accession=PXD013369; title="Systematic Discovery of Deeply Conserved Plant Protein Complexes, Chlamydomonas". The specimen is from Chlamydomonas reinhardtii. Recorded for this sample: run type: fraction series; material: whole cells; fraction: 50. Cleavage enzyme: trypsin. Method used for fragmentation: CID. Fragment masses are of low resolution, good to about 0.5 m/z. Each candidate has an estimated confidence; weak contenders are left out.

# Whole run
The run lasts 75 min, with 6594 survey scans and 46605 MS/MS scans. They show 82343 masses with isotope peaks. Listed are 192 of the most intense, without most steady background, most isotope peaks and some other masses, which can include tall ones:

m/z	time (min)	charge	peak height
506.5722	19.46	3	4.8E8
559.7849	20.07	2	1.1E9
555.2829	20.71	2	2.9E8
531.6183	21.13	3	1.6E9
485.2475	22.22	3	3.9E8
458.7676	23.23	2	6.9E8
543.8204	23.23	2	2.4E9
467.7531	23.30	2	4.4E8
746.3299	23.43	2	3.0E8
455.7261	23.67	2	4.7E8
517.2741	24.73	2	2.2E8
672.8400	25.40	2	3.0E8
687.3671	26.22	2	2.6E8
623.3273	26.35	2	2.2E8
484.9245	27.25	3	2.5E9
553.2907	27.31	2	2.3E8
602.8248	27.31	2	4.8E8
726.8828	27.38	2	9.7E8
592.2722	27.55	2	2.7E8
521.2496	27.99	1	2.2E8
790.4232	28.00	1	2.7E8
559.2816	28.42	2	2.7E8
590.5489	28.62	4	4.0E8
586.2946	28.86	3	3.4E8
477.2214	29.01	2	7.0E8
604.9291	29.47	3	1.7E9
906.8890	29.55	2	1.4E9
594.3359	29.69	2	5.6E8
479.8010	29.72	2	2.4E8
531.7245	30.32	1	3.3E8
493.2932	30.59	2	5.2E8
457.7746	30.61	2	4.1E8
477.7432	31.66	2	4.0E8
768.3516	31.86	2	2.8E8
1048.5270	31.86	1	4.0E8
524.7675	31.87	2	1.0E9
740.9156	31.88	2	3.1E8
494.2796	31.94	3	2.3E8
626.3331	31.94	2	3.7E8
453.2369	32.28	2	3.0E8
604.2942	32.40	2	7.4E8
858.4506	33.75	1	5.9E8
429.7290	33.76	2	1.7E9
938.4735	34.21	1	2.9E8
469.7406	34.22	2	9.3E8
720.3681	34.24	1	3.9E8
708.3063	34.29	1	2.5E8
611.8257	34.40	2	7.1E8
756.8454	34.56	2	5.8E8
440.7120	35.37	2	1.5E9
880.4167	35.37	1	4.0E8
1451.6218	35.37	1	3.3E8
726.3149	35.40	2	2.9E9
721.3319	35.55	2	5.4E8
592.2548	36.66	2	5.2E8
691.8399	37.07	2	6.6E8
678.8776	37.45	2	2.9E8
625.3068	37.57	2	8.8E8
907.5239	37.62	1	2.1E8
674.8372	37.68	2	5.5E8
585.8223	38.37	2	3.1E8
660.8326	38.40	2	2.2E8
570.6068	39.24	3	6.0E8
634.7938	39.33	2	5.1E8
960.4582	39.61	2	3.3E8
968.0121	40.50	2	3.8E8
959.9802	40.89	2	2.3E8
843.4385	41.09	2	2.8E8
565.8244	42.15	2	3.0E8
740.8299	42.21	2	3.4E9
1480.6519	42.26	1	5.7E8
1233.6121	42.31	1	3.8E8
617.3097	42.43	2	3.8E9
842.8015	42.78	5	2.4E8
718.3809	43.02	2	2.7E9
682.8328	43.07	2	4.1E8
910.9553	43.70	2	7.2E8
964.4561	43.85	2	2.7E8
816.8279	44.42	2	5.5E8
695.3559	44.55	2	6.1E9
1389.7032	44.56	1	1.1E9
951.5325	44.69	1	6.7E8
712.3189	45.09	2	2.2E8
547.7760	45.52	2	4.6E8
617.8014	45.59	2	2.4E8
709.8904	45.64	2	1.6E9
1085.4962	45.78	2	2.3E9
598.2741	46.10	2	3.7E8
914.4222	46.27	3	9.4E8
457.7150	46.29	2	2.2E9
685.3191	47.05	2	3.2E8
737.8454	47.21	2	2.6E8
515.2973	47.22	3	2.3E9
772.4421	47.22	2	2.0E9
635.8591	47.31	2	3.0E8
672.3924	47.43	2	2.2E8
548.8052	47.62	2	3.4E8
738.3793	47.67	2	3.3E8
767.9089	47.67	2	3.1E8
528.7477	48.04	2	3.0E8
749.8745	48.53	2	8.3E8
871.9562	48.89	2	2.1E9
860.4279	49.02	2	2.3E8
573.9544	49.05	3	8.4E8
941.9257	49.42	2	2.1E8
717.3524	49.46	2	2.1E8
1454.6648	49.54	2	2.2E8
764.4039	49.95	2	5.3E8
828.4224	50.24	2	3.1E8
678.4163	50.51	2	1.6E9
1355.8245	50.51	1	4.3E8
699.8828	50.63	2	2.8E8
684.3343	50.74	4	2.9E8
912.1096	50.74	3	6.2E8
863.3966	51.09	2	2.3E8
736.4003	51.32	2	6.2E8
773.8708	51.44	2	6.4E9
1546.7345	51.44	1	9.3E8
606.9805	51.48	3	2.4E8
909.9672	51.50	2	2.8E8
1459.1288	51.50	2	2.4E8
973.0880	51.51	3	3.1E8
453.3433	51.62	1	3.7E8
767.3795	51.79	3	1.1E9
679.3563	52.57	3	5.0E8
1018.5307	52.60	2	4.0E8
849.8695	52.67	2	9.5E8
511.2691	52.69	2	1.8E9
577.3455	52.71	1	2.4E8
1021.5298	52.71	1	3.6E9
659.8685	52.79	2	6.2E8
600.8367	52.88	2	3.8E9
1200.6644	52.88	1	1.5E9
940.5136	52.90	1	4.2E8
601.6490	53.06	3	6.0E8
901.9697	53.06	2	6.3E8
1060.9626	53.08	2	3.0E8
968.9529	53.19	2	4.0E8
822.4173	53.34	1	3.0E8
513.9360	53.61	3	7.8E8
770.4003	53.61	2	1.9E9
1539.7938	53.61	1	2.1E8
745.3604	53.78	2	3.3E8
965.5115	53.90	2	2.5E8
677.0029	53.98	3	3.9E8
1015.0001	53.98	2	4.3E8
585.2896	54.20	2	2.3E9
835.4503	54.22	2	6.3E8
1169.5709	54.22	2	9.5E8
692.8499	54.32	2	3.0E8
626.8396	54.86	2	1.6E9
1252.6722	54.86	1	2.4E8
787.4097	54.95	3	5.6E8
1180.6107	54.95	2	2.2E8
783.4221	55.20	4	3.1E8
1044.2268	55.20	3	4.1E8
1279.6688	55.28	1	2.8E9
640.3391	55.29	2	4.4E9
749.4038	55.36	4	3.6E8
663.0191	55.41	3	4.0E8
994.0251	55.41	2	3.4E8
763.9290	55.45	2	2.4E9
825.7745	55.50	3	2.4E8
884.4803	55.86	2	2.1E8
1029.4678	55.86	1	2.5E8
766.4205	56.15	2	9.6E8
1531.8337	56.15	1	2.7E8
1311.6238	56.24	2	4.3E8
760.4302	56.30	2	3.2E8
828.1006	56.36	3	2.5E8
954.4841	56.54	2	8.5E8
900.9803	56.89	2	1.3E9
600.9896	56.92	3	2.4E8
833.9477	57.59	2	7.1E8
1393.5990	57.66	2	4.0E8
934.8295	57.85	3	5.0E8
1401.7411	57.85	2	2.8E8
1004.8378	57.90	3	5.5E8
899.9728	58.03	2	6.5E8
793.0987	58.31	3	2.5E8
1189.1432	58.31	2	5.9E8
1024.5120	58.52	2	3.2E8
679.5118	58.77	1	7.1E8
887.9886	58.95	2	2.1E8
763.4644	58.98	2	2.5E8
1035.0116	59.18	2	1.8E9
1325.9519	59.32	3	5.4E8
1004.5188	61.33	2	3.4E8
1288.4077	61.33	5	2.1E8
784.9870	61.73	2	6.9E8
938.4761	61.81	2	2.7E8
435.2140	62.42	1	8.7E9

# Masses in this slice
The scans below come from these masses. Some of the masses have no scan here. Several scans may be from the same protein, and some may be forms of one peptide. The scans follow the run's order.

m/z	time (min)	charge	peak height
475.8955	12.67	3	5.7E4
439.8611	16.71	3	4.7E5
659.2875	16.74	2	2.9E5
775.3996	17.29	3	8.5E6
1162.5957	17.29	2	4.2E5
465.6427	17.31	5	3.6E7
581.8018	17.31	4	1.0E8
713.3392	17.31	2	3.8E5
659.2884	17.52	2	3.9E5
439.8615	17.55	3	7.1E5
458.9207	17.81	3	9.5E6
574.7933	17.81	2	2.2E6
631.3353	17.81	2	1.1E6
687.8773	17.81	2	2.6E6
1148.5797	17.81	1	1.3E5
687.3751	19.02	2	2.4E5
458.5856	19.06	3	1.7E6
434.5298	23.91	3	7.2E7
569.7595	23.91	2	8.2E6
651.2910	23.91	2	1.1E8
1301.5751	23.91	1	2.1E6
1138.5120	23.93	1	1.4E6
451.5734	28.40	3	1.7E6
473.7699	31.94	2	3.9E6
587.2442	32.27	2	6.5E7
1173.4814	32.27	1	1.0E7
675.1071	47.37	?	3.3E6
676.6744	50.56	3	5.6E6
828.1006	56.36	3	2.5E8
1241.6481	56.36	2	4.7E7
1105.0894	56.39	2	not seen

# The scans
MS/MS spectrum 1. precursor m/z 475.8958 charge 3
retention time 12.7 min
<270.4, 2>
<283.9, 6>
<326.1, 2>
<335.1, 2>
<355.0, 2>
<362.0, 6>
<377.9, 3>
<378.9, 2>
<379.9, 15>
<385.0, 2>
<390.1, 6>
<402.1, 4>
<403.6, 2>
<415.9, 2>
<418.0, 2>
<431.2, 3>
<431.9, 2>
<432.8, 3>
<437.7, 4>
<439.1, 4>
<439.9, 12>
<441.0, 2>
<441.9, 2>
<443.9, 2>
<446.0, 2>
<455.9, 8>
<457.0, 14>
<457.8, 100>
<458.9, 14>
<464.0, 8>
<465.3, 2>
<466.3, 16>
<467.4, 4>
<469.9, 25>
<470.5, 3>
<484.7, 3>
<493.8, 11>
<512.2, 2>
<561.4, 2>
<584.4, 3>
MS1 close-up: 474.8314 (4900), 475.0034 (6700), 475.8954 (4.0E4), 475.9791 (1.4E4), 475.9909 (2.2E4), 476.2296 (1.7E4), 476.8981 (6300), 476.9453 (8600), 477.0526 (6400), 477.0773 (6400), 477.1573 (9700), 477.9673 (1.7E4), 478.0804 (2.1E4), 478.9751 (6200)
Call: EEAKGNEEHVQR - strong
Source protein: 14-3-3-like protein (P52908)
Peaks accounted for:
- 402.1: y3
- 584.4: y10++
- 379.9: b7++
- 469.9: p-H2O+++

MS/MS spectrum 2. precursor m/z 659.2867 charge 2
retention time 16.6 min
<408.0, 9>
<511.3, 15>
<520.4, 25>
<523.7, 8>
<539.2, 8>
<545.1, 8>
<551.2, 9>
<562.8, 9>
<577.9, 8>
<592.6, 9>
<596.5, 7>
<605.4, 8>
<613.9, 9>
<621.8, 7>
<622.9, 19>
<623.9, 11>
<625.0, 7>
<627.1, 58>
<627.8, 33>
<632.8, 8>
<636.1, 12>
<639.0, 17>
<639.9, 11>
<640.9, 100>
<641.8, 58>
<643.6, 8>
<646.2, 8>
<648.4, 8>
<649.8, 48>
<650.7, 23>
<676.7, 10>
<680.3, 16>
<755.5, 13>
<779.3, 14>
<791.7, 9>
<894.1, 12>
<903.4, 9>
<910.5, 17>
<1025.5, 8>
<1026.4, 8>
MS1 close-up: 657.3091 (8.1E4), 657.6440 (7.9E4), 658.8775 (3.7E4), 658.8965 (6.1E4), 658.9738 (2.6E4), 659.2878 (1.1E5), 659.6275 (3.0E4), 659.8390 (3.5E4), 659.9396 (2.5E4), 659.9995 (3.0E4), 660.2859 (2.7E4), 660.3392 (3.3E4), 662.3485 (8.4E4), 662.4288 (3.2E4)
Call: YDEMVEEM(+15.99)KK - very strong
Source protein: 14-3-3-like protein (P52908)
Peaks accounted for:
- 551.2: y4
- 680.3: y5
- 779.3: y6
- 520.4: y8++
- 577.9: y9++
- 408.0: b3
- 539.2: b4
- 649.8: p-H2O++

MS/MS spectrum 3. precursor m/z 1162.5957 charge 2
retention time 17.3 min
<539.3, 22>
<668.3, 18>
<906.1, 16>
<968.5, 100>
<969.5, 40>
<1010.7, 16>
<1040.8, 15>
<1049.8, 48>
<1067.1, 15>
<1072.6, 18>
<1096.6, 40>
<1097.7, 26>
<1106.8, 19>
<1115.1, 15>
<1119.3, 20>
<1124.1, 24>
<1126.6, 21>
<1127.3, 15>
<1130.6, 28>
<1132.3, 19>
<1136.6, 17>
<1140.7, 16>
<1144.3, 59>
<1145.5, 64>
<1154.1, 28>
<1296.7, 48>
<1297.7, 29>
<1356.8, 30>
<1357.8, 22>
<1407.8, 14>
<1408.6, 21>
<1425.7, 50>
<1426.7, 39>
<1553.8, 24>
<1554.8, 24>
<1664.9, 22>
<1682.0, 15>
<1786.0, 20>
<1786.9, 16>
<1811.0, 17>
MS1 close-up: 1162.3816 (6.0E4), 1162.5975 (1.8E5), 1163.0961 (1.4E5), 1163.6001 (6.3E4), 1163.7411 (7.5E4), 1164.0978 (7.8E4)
Call: IISSIEQKEEAKGNEEHVQR - very strong
Source protein: 14-3-3-like protein (P52908)
Peaks accounted for:
- 539.3: y4
- 668.3: y5
- 968.5: y8
- 1096.6: y9
- 1296.7: y11
- 1425.7: y12
- 1553.8: y13
- 1682.0: y14
- 1811.0: y15
- 906.1: y15++
- 1049.8: y18++
- 1356.8: b12
- 1786.0: b16
- 1407.8: y12-H2O
- 1408.6: y12-NH3
- 1664.9: y14-NH3
- 1010.7: b9-H2O
- 1140.7: b10-NH3
- 969.5: y8 iso1
- 1097.7: y9 iso1
- 1297.7: y11 iso1
- 1357.8: b12 iso1
- 1426.7: y12 iso1
- 1554.8: y13 iso1
- 1786.9: b16 iso1

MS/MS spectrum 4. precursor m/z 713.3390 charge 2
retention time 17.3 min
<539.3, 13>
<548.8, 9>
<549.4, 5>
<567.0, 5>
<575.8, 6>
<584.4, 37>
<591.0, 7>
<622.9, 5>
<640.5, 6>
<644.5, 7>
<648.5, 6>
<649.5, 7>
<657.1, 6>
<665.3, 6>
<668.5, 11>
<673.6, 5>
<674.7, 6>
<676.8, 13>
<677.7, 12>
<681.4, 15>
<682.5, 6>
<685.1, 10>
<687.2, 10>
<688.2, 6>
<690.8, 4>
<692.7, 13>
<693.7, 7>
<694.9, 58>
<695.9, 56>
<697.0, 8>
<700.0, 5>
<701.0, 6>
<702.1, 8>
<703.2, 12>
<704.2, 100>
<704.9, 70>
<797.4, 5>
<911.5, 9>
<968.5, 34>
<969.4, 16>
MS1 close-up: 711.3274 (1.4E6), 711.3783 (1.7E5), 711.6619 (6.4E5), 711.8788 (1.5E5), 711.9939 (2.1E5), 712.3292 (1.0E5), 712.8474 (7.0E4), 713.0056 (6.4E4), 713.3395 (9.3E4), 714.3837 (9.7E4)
Relative to scan 3, this peptide measures about 898.51 Da lighter. Recurring here: scan 3's y4, y5 and y8.
Call: EEAKGNEEHVQR - very strong
Source protein: 14-3-3-like protein (P52908)
Peaks accounted for:
- 539.3: y4
- 668.5: y5
- 797.4: y6
- 911.5: y7
- 968.5: y8
- 548.8: y9++
- 584.4: y10++
- 704.2: p-H2O++
- 969.4: y8 iso1

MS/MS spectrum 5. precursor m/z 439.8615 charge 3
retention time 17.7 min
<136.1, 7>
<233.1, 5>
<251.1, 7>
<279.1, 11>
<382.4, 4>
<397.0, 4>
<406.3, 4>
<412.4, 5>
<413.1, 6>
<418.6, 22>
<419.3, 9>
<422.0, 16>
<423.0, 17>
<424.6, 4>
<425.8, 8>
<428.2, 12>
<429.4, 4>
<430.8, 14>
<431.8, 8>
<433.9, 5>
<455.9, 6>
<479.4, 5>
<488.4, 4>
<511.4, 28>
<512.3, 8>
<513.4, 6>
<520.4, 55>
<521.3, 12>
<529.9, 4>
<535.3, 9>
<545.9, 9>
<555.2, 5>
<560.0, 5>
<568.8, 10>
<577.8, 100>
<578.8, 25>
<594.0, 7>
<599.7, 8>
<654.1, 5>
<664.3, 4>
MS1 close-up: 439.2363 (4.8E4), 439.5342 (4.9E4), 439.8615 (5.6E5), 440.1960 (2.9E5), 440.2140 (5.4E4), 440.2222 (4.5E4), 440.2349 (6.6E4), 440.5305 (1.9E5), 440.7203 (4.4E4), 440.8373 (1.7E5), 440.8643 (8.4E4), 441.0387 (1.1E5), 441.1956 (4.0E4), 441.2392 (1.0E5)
Call: YDEM(+15.99)VEEMKK - very strong
Source protein: 14-3-3-like protein (P52908)
Peaks accounted for:
- 406.3: y3
- 535.3: y4
- 664.3: y5
- 382.4: y6++
- 455.9: y7++
- 520.4: y8++
- 577.8: y9++
- 279.1: b2
- 555.2: b4
- 654.1: b5
- 511.4: y8-H2O++
- 568.8: y9-H2O++
- 251.1: a2

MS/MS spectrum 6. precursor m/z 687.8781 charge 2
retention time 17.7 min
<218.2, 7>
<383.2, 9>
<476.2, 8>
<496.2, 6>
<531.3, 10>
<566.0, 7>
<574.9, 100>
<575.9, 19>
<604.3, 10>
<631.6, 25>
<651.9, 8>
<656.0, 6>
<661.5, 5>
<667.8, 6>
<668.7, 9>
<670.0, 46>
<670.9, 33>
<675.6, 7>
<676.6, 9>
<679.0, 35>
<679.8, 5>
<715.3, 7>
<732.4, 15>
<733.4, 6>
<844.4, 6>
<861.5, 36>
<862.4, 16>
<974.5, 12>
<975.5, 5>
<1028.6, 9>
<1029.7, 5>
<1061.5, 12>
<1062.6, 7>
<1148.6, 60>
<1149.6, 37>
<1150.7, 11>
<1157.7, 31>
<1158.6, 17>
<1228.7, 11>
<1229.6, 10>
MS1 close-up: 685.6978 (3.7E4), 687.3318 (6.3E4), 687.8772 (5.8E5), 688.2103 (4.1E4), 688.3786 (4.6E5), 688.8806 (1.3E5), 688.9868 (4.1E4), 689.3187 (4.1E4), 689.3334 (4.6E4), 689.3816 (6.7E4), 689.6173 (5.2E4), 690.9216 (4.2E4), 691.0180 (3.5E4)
Compared with scan 3, this peptide measures about 949.44 Da lighter. Shifted by that mass, divided by the ion's charge: that scan's y12 to 476.2 (y4 here), y13 to 604.3 (y5 here), y14 to 732.4 (y6 here), y15 to 861.5 (y7 here), y18++ to 574.9 (y10++ here).
Call: IISSIEQKEEAK - very strong
Source protein: 14-3-3-like protein (P52908)
Peaks accounted for:
- 218.2: y2
- 476.2: y4
- 604.3: y5
- 732.4: y6
- 861.5: y7
- 974.5: y8
- 1061.5: y9
- 531.3: y9++
- 1148.6: y10
- 574.9: y10++
- 631.6: y11++
- 1028.6: b9
- 1157.7: b10
- 1228.7: b11
- 715.3: y6-NH3
- 844.4: y7-NH3
- 566.0: y10-H2O++
- 383.2: b4-H2O
- 496.2: b5-H2O
- 679.0: p-H2O++
- 733.4: y6 iso1
- 862.4: y7 iso1
- 975.5: y8 iso1
- 1029.7: b9 iso1
- 1062.6: y9 iso1
- 1149.6: y10 iso1
- 1158.6: b10 iso1
- 1229.6: b11 iso1

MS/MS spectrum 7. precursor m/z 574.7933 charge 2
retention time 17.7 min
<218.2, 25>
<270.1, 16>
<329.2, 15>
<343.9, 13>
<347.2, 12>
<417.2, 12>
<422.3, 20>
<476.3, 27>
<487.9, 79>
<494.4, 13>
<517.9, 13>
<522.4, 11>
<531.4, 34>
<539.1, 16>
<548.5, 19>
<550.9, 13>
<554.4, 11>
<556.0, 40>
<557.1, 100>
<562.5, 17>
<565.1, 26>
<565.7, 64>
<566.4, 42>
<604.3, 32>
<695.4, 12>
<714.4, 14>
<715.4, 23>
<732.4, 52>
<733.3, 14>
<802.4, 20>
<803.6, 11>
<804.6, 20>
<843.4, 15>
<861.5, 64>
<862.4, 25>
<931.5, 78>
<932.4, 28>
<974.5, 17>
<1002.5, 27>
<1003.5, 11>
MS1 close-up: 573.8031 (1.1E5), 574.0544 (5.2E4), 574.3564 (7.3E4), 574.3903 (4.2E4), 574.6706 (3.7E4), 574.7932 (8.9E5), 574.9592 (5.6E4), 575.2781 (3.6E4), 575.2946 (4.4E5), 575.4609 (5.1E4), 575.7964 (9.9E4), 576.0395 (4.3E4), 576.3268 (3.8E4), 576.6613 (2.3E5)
Compared with scan 6, the neutral mass is about 226.17 Da lighter. The two peak together, so the shorter may have broken off the longer in the ion source. Shared peaks include scan 6's y2, y4, y5, y6, y7, y8 and y9++. Shifted by that mass: that scan's b9 to 802.4 (b7 here), b10 to 931.5 (b8 here), b11 to 1002.5 (b9 here).
Call: SSIEQKEEAK - very strong
Source protein: 14-3-3-like protein (P52908)
Peaks accounted for:
- 218.2: y2
- 347.2: y3
- 476.3: y4
- 604.3: y5
- 732.4: y6
- 861.5: y7
- 974.5: y8
- 487.9: y8++
- 531.4: y9++
- 417.2: b4
- 802.4: b7
- 931.5: b8
- 1002.5: b9
- 329.2: y3-H2O
- 714.4: y6-H2O
- 715.4: y6-NH3
- 843.4: y7-H2O
- 422.3: y7-H2O++
- 270.1: b3-H2O
- 565.7: p-H2O++
- 733.3: y6 iso1
- 862.4: y7 iso1
- 932.4: b8 iso1
- 1003.5: b9 iso1

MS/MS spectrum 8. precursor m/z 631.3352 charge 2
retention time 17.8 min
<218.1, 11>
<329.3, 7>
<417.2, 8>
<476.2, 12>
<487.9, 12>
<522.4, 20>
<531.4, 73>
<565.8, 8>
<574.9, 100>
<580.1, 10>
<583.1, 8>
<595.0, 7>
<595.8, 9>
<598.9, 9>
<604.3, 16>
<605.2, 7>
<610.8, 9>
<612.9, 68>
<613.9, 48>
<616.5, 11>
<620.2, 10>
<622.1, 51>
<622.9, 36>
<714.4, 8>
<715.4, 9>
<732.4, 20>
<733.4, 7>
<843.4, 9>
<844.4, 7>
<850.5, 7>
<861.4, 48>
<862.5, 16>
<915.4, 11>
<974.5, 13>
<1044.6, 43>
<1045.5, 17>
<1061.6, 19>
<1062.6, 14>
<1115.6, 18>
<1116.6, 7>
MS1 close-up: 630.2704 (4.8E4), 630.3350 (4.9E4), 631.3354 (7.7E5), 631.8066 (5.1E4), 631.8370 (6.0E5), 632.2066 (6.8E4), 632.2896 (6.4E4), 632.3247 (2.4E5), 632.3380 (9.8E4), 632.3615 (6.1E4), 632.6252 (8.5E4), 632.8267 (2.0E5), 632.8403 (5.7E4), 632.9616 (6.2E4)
Against scan 7, this peptide measures about 113.08 Da heavier. The two peak together, so the shorter may have broken off the longer in the ion source. Recurring here: that scan's y2, y4, y5, y6, y7, y8, y8++ and y9++. Shifted by that mass: that scan's b7 to 915.4 (b8 here), b8 to 1044.6 (b9 here), b9 to 1115.6 (b10 here).
Call: ISSIEQKEEAK - very strong
Source protein: 14-3-3-like protein (P52908)
Peaks accounted for:
- 218.1: y2
- 476.2: y4
- 604.3: y5
- 732.4: y6
- 861.4: y7
- 974.5: y8
- 487.9: y8++
- 1061.6: y9
- 531.4: y9++
- 574.9: y10++
- 915.4: b8
- 1044.6: b9
- 1115.6: b10
- 329.3: y3-H2O
- 714.4: y6-H2O
- 715.4: y6-NH3
- 843.4: y7-H2O
- 522.4: y9-H2O++
- 565.8: y10-H2O++
- 622.1: p-H2O++
- 605.2: y5 iso1
- 733.4: y6 iso1
- 862.5: y7 iso1
- 1045.5: b9 iso1
- 1062.6: y9 iso1
- 1116.6: b10 iso1

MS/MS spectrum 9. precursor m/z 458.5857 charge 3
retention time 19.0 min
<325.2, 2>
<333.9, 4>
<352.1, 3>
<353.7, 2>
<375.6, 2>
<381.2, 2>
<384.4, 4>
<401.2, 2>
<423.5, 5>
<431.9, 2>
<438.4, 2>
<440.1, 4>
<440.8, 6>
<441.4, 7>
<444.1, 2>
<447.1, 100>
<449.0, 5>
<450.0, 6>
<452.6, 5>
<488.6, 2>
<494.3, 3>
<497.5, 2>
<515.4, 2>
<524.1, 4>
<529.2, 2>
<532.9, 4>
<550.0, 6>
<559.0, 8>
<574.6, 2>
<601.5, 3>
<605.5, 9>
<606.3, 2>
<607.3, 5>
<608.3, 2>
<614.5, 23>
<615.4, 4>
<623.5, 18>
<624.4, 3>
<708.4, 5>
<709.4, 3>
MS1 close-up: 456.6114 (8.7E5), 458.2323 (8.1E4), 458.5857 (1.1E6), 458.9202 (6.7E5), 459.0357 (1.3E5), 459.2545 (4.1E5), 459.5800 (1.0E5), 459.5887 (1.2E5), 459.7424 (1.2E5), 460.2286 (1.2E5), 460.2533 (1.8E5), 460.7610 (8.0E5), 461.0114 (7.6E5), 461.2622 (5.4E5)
Call: KEAAEHTLLAYK - very strong
Source protein: 14-3-3-like protein (P52908)
Peaks accounted for:
- 494.3: y4
- 607.3: y5
- 708.4: y6
- 559.0: y10++
- 623.5: y11++
- 529.2: b5
- 605.5: b11-H2O++
- 614.5: b11++ or y11-H2O++
- 608.3: y5 iso1

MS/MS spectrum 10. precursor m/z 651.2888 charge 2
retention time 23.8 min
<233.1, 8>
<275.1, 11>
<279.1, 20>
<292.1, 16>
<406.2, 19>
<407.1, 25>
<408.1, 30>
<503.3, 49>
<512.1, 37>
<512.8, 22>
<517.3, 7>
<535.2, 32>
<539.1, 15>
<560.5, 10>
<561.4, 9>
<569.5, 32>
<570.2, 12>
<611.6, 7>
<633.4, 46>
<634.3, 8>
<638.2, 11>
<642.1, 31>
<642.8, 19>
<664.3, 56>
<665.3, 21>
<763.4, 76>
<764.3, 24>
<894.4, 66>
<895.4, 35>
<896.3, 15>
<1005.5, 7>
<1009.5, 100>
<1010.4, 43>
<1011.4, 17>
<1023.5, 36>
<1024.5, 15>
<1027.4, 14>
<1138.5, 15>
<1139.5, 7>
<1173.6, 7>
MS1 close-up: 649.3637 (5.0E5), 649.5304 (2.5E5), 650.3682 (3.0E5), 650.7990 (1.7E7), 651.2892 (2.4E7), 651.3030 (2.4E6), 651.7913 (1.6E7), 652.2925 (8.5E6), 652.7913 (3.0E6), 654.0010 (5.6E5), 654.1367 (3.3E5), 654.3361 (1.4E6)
Compared with scan 2, this peptide measures about 16.00 Da lighter. The peaks in common include scan 2's b3 and b4. Shifted by that mass, divided by the ion's charge: that scan's y4 to 535.2, y5 to 664.3, y6 to 763.4, y8++ to 512.1, y9++ to 570.2.
Call: YDEMVEEMKK - very strong
Source protein: 14-3-3-like protein (P52908)
Peaks accounted for:
- 275.1: y2
- 406.2: y3
- 535.2: y4
- 664.3: y5
- 763.4: y6
- 894.4: y7
- 1023.5: y8
- 512.1: y8++
- 1138.5: y9
- 570.2: y9++
- 279.1: b2
- 408.1: b3
- 539.1: b4
- 638.2: b5
- 896.3: b7
- 1027.4: b8
- 517.3: y4-H2O
- 1005.5: y8-H2O
- 642.1: p-H2O++
- 665.3: y5 iso1
- 764.3: y6 iso1
- 895.4: y7 iso1
- 1024.5: y8 iso1
- 1139.5: y9 iso1

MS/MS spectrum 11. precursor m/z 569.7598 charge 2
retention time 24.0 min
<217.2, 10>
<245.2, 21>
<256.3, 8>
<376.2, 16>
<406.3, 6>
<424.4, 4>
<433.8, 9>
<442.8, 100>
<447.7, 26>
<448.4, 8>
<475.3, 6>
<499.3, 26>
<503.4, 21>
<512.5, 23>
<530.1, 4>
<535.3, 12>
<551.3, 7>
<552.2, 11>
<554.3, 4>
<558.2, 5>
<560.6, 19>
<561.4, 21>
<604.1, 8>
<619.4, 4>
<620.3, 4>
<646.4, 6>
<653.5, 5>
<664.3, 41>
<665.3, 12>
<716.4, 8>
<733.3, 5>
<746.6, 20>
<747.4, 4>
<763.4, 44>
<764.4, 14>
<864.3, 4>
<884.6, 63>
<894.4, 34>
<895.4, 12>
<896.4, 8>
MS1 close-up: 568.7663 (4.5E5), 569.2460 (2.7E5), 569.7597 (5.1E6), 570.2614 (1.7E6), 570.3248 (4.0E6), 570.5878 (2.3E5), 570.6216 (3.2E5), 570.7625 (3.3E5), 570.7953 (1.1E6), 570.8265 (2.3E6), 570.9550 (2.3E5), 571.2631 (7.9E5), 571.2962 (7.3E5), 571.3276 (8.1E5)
Against scan 10, this peptide measures about 163.06 Da lighter. The two peak together, so the shorter may have broken off the longer in the ion source. The peaks in common include that scan's y3, y4, y5, y6, y7 and y8++. Shifted by that mass: scan 10's b3 to 245.2 (b2 here), b4 to 376.2 (b3 here), b5 to 475.3 (b4 here), b7 to 733.3 (b6 here), b8 to 864.3 (b7 here).
Call: DEMVEEMKK - very strong
Source protein: 14-3-3-like protein (P52908)
Peaks accounted for:
- 406.3: y3
- 535.3: y4
- 664.3: y5
- 763.4: y6
- 894.4: y7
- 447.7: y7++
- 512.5: y8++
- 245.2: b2
- 376.2: b3
- 475.3: b4
- 604.1: b5
- 733.3: b6
- 864.3: b7
- 646.4: y5-H2O
- 503.4: y8-H2O++
- 217.2: a2
- 560.6: p-H2O++
- 665.3: y5 iso1
- 764.4: y6 iso1
- 895.4: y7 iso1

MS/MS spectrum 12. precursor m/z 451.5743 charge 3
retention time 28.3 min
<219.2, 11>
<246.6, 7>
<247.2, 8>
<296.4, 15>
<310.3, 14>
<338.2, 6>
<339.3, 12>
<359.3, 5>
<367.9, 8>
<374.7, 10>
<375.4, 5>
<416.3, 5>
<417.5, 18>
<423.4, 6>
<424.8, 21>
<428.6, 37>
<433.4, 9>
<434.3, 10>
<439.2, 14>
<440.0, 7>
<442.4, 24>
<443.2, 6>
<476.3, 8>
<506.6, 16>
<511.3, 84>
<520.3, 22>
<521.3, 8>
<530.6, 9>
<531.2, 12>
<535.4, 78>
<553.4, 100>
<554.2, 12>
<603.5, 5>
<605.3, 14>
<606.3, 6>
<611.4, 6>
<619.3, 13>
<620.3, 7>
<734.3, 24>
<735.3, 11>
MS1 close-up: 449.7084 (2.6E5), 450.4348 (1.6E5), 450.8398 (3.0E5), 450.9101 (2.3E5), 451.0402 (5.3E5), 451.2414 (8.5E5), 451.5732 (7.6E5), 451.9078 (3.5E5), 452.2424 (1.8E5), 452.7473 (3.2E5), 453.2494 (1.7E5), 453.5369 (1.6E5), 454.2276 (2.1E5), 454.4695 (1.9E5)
Call: YRTVVEEELSK - very strong
Source protein: 14-3-3-like protein (P52908)
Peaks accounted for:
- 476.3: y4
- 605.3: y5
- 734.3: y6
- 367.9: y6++
- 417.5: y7++
- 520.3: b4
- 619.3: b5
- 310.3: b5++
- 374.7: b6++
- 439.2: b7++
- 521.3: b4 iso1
- 606.3: y5 iso1
- 620.3: b5 iso1
- 735.3: y6 iso1

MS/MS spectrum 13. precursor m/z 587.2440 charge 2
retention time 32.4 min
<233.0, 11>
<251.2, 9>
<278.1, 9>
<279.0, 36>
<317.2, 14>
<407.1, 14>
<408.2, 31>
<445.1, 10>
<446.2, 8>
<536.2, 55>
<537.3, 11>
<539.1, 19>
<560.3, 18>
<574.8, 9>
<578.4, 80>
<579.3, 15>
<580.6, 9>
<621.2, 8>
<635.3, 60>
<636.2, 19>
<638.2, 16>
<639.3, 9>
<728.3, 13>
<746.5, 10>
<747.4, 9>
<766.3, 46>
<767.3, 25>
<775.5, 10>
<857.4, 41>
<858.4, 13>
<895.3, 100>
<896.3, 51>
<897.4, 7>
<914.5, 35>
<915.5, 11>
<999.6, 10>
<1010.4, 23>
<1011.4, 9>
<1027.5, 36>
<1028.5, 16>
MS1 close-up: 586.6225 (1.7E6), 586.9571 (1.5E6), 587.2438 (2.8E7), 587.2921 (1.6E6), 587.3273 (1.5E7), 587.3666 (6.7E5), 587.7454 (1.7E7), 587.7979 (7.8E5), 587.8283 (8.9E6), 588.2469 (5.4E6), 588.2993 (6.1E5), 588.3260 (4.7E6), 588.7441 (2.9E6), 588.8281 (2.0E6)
Relative to scan 10, this peptide measures about 128.09 Da lighter. Shared peaks include that scan's b2, b3, b4 and b5. Moved by the same mass: scan 10's y3 to 278.1 (y2 here), y4 to 407.1 (y3 here), y5 to 536.2 (y4 here), y6 to 635.3 (y5 here), y7 to 766.3 (y6 here).
Call: YDEMVEEMK - very strong
Source protein: 14-3-3-like protein (P52908)
Peaks accounted for:
- 278.1: y2
- 407.1: y3
- 536.2: y4
- 635.3: y5
- 766.3: y6
- 895.3: y7
- 1010.4: y8
- 279.0: b2
- 408.2: b3
- 539.1: b4
- 638.2: b5
- 767.3: b6
- 621.2: b5-NH3
- 251.2: a2
- 578.4: p-H2O++
- 537.3: y4 iso1
- 636.2: y5 iso1
- 639.3: b5 iso1
- 1011.4: y8 iso1

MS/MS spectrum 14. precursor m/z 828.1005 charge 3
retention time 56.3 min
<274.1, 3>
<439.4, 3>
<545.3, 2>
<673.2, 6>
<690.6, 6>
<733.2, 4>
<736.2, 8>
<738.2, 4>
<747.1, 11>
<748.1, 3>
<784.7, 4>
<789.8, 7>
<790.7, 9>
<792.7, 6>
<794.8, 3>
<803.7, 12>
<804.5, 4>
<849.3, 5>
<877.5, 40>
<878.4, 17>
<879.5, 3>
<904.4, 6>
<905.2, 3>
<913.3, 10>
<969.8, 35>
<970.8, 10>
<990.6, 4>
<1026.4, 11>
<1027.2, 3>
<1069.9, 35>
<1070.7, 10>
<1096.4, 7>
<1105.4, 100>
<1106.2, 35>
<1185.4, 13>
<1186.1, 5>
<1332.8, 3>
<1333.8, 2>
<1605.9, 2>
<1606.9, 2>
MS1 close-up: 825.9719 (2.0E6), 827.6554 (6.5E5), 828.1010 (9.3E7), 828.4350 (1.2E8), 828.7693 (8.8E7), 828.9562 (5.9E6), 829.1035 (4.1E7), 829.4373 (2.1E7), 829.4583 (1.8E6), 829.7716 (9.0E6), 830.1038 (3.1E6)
Call: IC(+57.02)ASILQLLDDHLIPTASTGESK - very strong
Source protein: 14-3-3-like protein (P52908)
Peaks accounted for:
- 877.5: y9
- 439.4: y9++
- 990.6: y10
- 736.2: y14++
- 792.7: y15++
- 849.3: y16++
- 913.3: y17++
- 969.8: y18++
- 1026.4: y19++
- 1069.9: y20++
- 1105.4: y21++
- 1185.4: y22++
- 790.7: y22+++
- 274.1: b2
- 545.3: b5
- 690.6: b12++
- 747.1: b13++
- 1605.9: b14
- 803.7: b14++
- 878.4: y9 iso1
- 1606.9: b14 iso1

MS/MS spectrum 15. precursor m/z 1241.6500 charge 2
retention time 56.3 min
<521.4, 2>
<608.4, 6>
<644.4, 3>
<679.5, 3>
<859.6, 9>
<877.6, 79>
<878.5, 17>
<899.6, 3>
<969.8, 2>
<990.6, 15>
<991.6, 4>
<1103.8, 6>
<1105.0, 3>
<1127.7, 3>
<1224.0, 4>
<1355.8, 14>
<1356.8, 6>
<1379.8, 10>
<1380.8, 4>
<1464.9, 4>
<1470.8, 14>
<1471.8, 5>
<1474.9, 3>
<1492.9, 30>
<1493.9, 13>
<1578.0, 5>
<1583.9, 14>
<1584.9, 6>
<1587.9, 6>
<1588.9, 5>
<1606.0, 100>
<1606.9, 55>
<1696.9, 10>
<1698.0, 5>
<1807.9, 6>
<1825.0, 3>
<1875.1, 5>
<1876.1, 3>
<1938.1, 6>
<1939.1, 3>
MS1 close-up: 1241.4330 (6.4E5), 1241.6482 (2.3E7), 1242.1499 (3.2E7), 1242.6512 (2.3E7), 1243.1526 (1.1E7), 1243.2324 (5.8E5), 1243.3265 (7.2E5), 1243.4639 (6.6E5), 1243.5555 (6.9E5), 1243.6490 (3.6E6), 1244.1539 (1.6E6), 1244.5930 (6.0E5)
Same neutral mass as scan 14, at another charge and at about the same time. The peaks in common include that scan's b14, y9, y10 and y18++.
Call: IC(+57.02)ASILQLLDDHLIPTASTGESK - very strong
Source protein: 14-3-3-like protein (P52908)
Peaks accounted for:
- 521.4: y5
- 608.4: y6
- 679.5: y7
- 877.6: y9
- 990.6: y10
- 1103.8: y11
- 1355.8: y13
- 1470.8: y14
- 1583.9: y15
- 1696.9: y16
- 1825.0: y17
- 1938.1: y18
- 969.8: y18++
- 899.6: b8
- 1127.7: b10
- 1379.8: b12
- 1492.9: b13
- 1606.0: b14
- 1875.1: b17
- 859.6: y9-H2O
- 1474.9: b13-H2O
- 1587.9: b14-H2O
- 1464.9: a13
- 1578.0: a14
- 878.5: y9 iso1
- 991.6: y10 iso1
- 1356.8: y13 iso1
- 1380.8: b12 iso1
- 1471.8: y14 iso1
- 1493.9: b13 iso1
- 1584.9: y15 iso1
- 1606.9: b14 iso1
- 1698.0: y16 iso1
- 1876.1: b17 iso1
- 1939.1: y18 iso1

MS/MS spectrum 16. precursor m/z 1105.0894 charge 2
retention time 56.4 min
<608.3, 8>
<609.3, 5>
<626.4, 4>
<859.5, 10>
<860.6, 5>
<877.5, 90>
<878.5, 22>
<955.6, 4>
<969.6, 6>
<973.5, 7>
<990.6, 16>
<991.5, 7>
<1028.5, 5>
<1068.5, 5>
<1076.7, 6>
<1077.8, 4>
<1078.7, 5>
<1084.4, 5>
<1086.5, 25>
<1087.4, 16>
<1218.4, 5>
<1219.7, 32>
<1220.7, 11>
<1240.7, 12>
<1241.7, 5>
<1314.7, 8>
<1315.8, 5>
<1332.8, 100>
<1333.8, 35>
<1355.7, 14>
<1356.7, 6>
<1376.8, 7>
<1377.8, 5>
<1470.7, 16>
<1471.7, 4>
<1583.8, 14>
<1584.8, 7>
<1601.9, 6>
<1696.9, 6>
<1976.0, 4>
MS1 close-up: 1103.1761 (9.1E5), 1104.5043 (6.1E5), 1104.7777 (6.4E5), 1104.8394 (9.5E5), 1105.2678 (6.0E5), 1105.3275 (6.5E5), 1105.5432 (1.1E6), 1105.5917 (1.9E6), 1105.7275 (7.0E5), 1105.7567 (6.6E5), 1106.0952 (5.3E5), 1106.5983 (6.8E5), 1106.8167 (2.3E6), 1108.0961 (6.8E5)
Relative to scan 14, this peptide measures about 273.12 Da lighter. The peaks in common include scan 14's y9 and y10. Moved by the same mass: that scan's b14 to 1332.8 (b12 here).
Call: ASILQLLDDHLIPTASTGESK - strong
Source protein: 14-3-3-like protein (P52908)
Peaks accounted for:
- 608.3: y6
- 877.5: y9
- 990.6: y10
- 1240.7: y12
- 1355.7: y13
- 1470.7: y14
- 1583.8: y15
- 1696.9: y16
- 626.4: b6
- 1219.7: b11
- 1332.8: b12
- 1601.9: b15
- 1976.0: b19
- 859.5: y9-H2O
- 973.5: y10-NH3
- 1086.5: y11-NH3
- 1314.7: b12-H2O
- 1078.7: a10
- 860.6: y9-H2O iso1
- 878.5: y9 iso1
- 991.5: y10 iso1
- 1087.4: y11-NH3 iso1
- 1220.7: b11 iso1
- 1241.7: y12 iso1
- 1333.8: b12 iso1
- 1356.7: y13 iso1
- 1471.7: y14 iso1

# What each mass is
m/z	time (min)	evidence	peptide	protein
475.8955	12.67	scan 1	EEAKGNEEHVQR	14-3-3-like protein (P52908)
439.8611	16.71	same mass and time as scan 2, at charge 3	YDEMVEEM(+15.99)KK	14-3-3-like protein (P52908)
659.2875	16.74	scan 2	YDEMVEEM(+15.99)KK	14-3-3-like protein (P52908)
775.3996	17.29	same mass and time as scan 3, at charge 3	IISSIEQKEEAKGNEEHVQR	14-3-3-like protein (P52908)
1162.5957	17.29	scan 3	IISSIEQKEEAKGNEEHVQR	14-3-3-like protein (P52908)
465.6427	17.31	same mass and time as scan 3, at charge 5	IISSIEQKEEAKGNEEHVQR	14-3-3-like protein (P52908)
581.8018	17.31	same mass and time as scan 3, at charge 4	IISSIEQKEEAKGNEEHVQR	14-3-3-like protein (P52908)
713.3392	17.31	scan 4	EEAKGNEEHVQR	14-3-3-like protein (P52908)
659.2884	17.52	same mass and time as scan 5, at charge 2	YDEM(+15.99)VEEMKK	14-3-3-like protein (P52908)
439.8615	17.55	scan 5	YDEM(+15.99)VEEMKK	14-3-3-like protein (P52908)
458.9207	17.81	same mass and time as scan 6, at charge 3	IISSIEQKEEAK	14-3-3-like protein (P52908)
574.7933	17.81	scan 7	SSIEQKEEAK	14-3-3-like protein (P52908)
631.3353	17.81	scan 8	ISSIEQKEEAK	14-3-3-like protein (P52908)
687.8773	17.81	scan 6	IISSIEQKEEAK	14-3-3-like protein (P52908)
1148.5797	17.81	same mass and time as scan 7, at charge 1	SSIEQKEEAK	14-3-3-like protein (P52908)
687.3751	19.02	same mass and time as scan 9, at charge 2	KEAAEHTLLAYK	14-3-3-like protein (P52908)
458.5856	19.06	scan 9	KEAAEHTLLAYK	14-3-3-like protein (P52908)
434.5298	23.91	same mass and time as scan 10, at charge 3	YDEMVEEMKK	14-3-3-like protein (P52908)
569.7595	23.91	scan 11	DEMVEEMKK	14-3-3-like protein (P52908)
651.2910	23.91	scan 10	YDEMVEEMKK	14-3-3-like protein (P52908)
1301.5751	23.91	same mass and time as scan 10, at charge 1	YDEMVEEMKK	14-3-3-like protein (P52908)
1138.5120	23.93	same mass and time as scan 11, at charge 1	DEMVEEMKK	14-3-3-like protein (P52908)
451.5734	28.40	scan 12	YRTVVEEELSK	14-3-3-like protein (P52908)
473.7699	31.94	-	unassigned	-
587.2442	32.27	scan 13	YDEMVEEMK	14-3-3-like protein (P52908)
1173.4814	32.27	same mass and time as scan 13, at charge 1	YDEMVEEMK	14-3-3-like protein (P52908)
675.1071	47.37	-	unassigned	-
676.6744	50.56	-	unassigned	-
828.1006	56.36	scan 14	IC(+57.02)ASILQLLDDHLIPTASTGESK	14-3-3-like protein (P52908)
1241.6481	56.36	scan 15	IC(+57.02)ASILQLLDDHLIPTASTGESK	14-3-3-like protein (P52908)
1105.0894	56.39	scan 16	ASILQLLDDHLIPTASTGESK	14-3-3-like protein (P52908)

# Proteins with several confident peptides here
- Scans 1, 2, 3, 4, 5, 6, 7, 8, 9, 10, 11, 12, 13, 14, 15 and 16: 12 peptides of 14-3-3-like protein (P52908). These scans cover residues 21-30, 65-84, 88-121 and 145-156 of its 259 residues.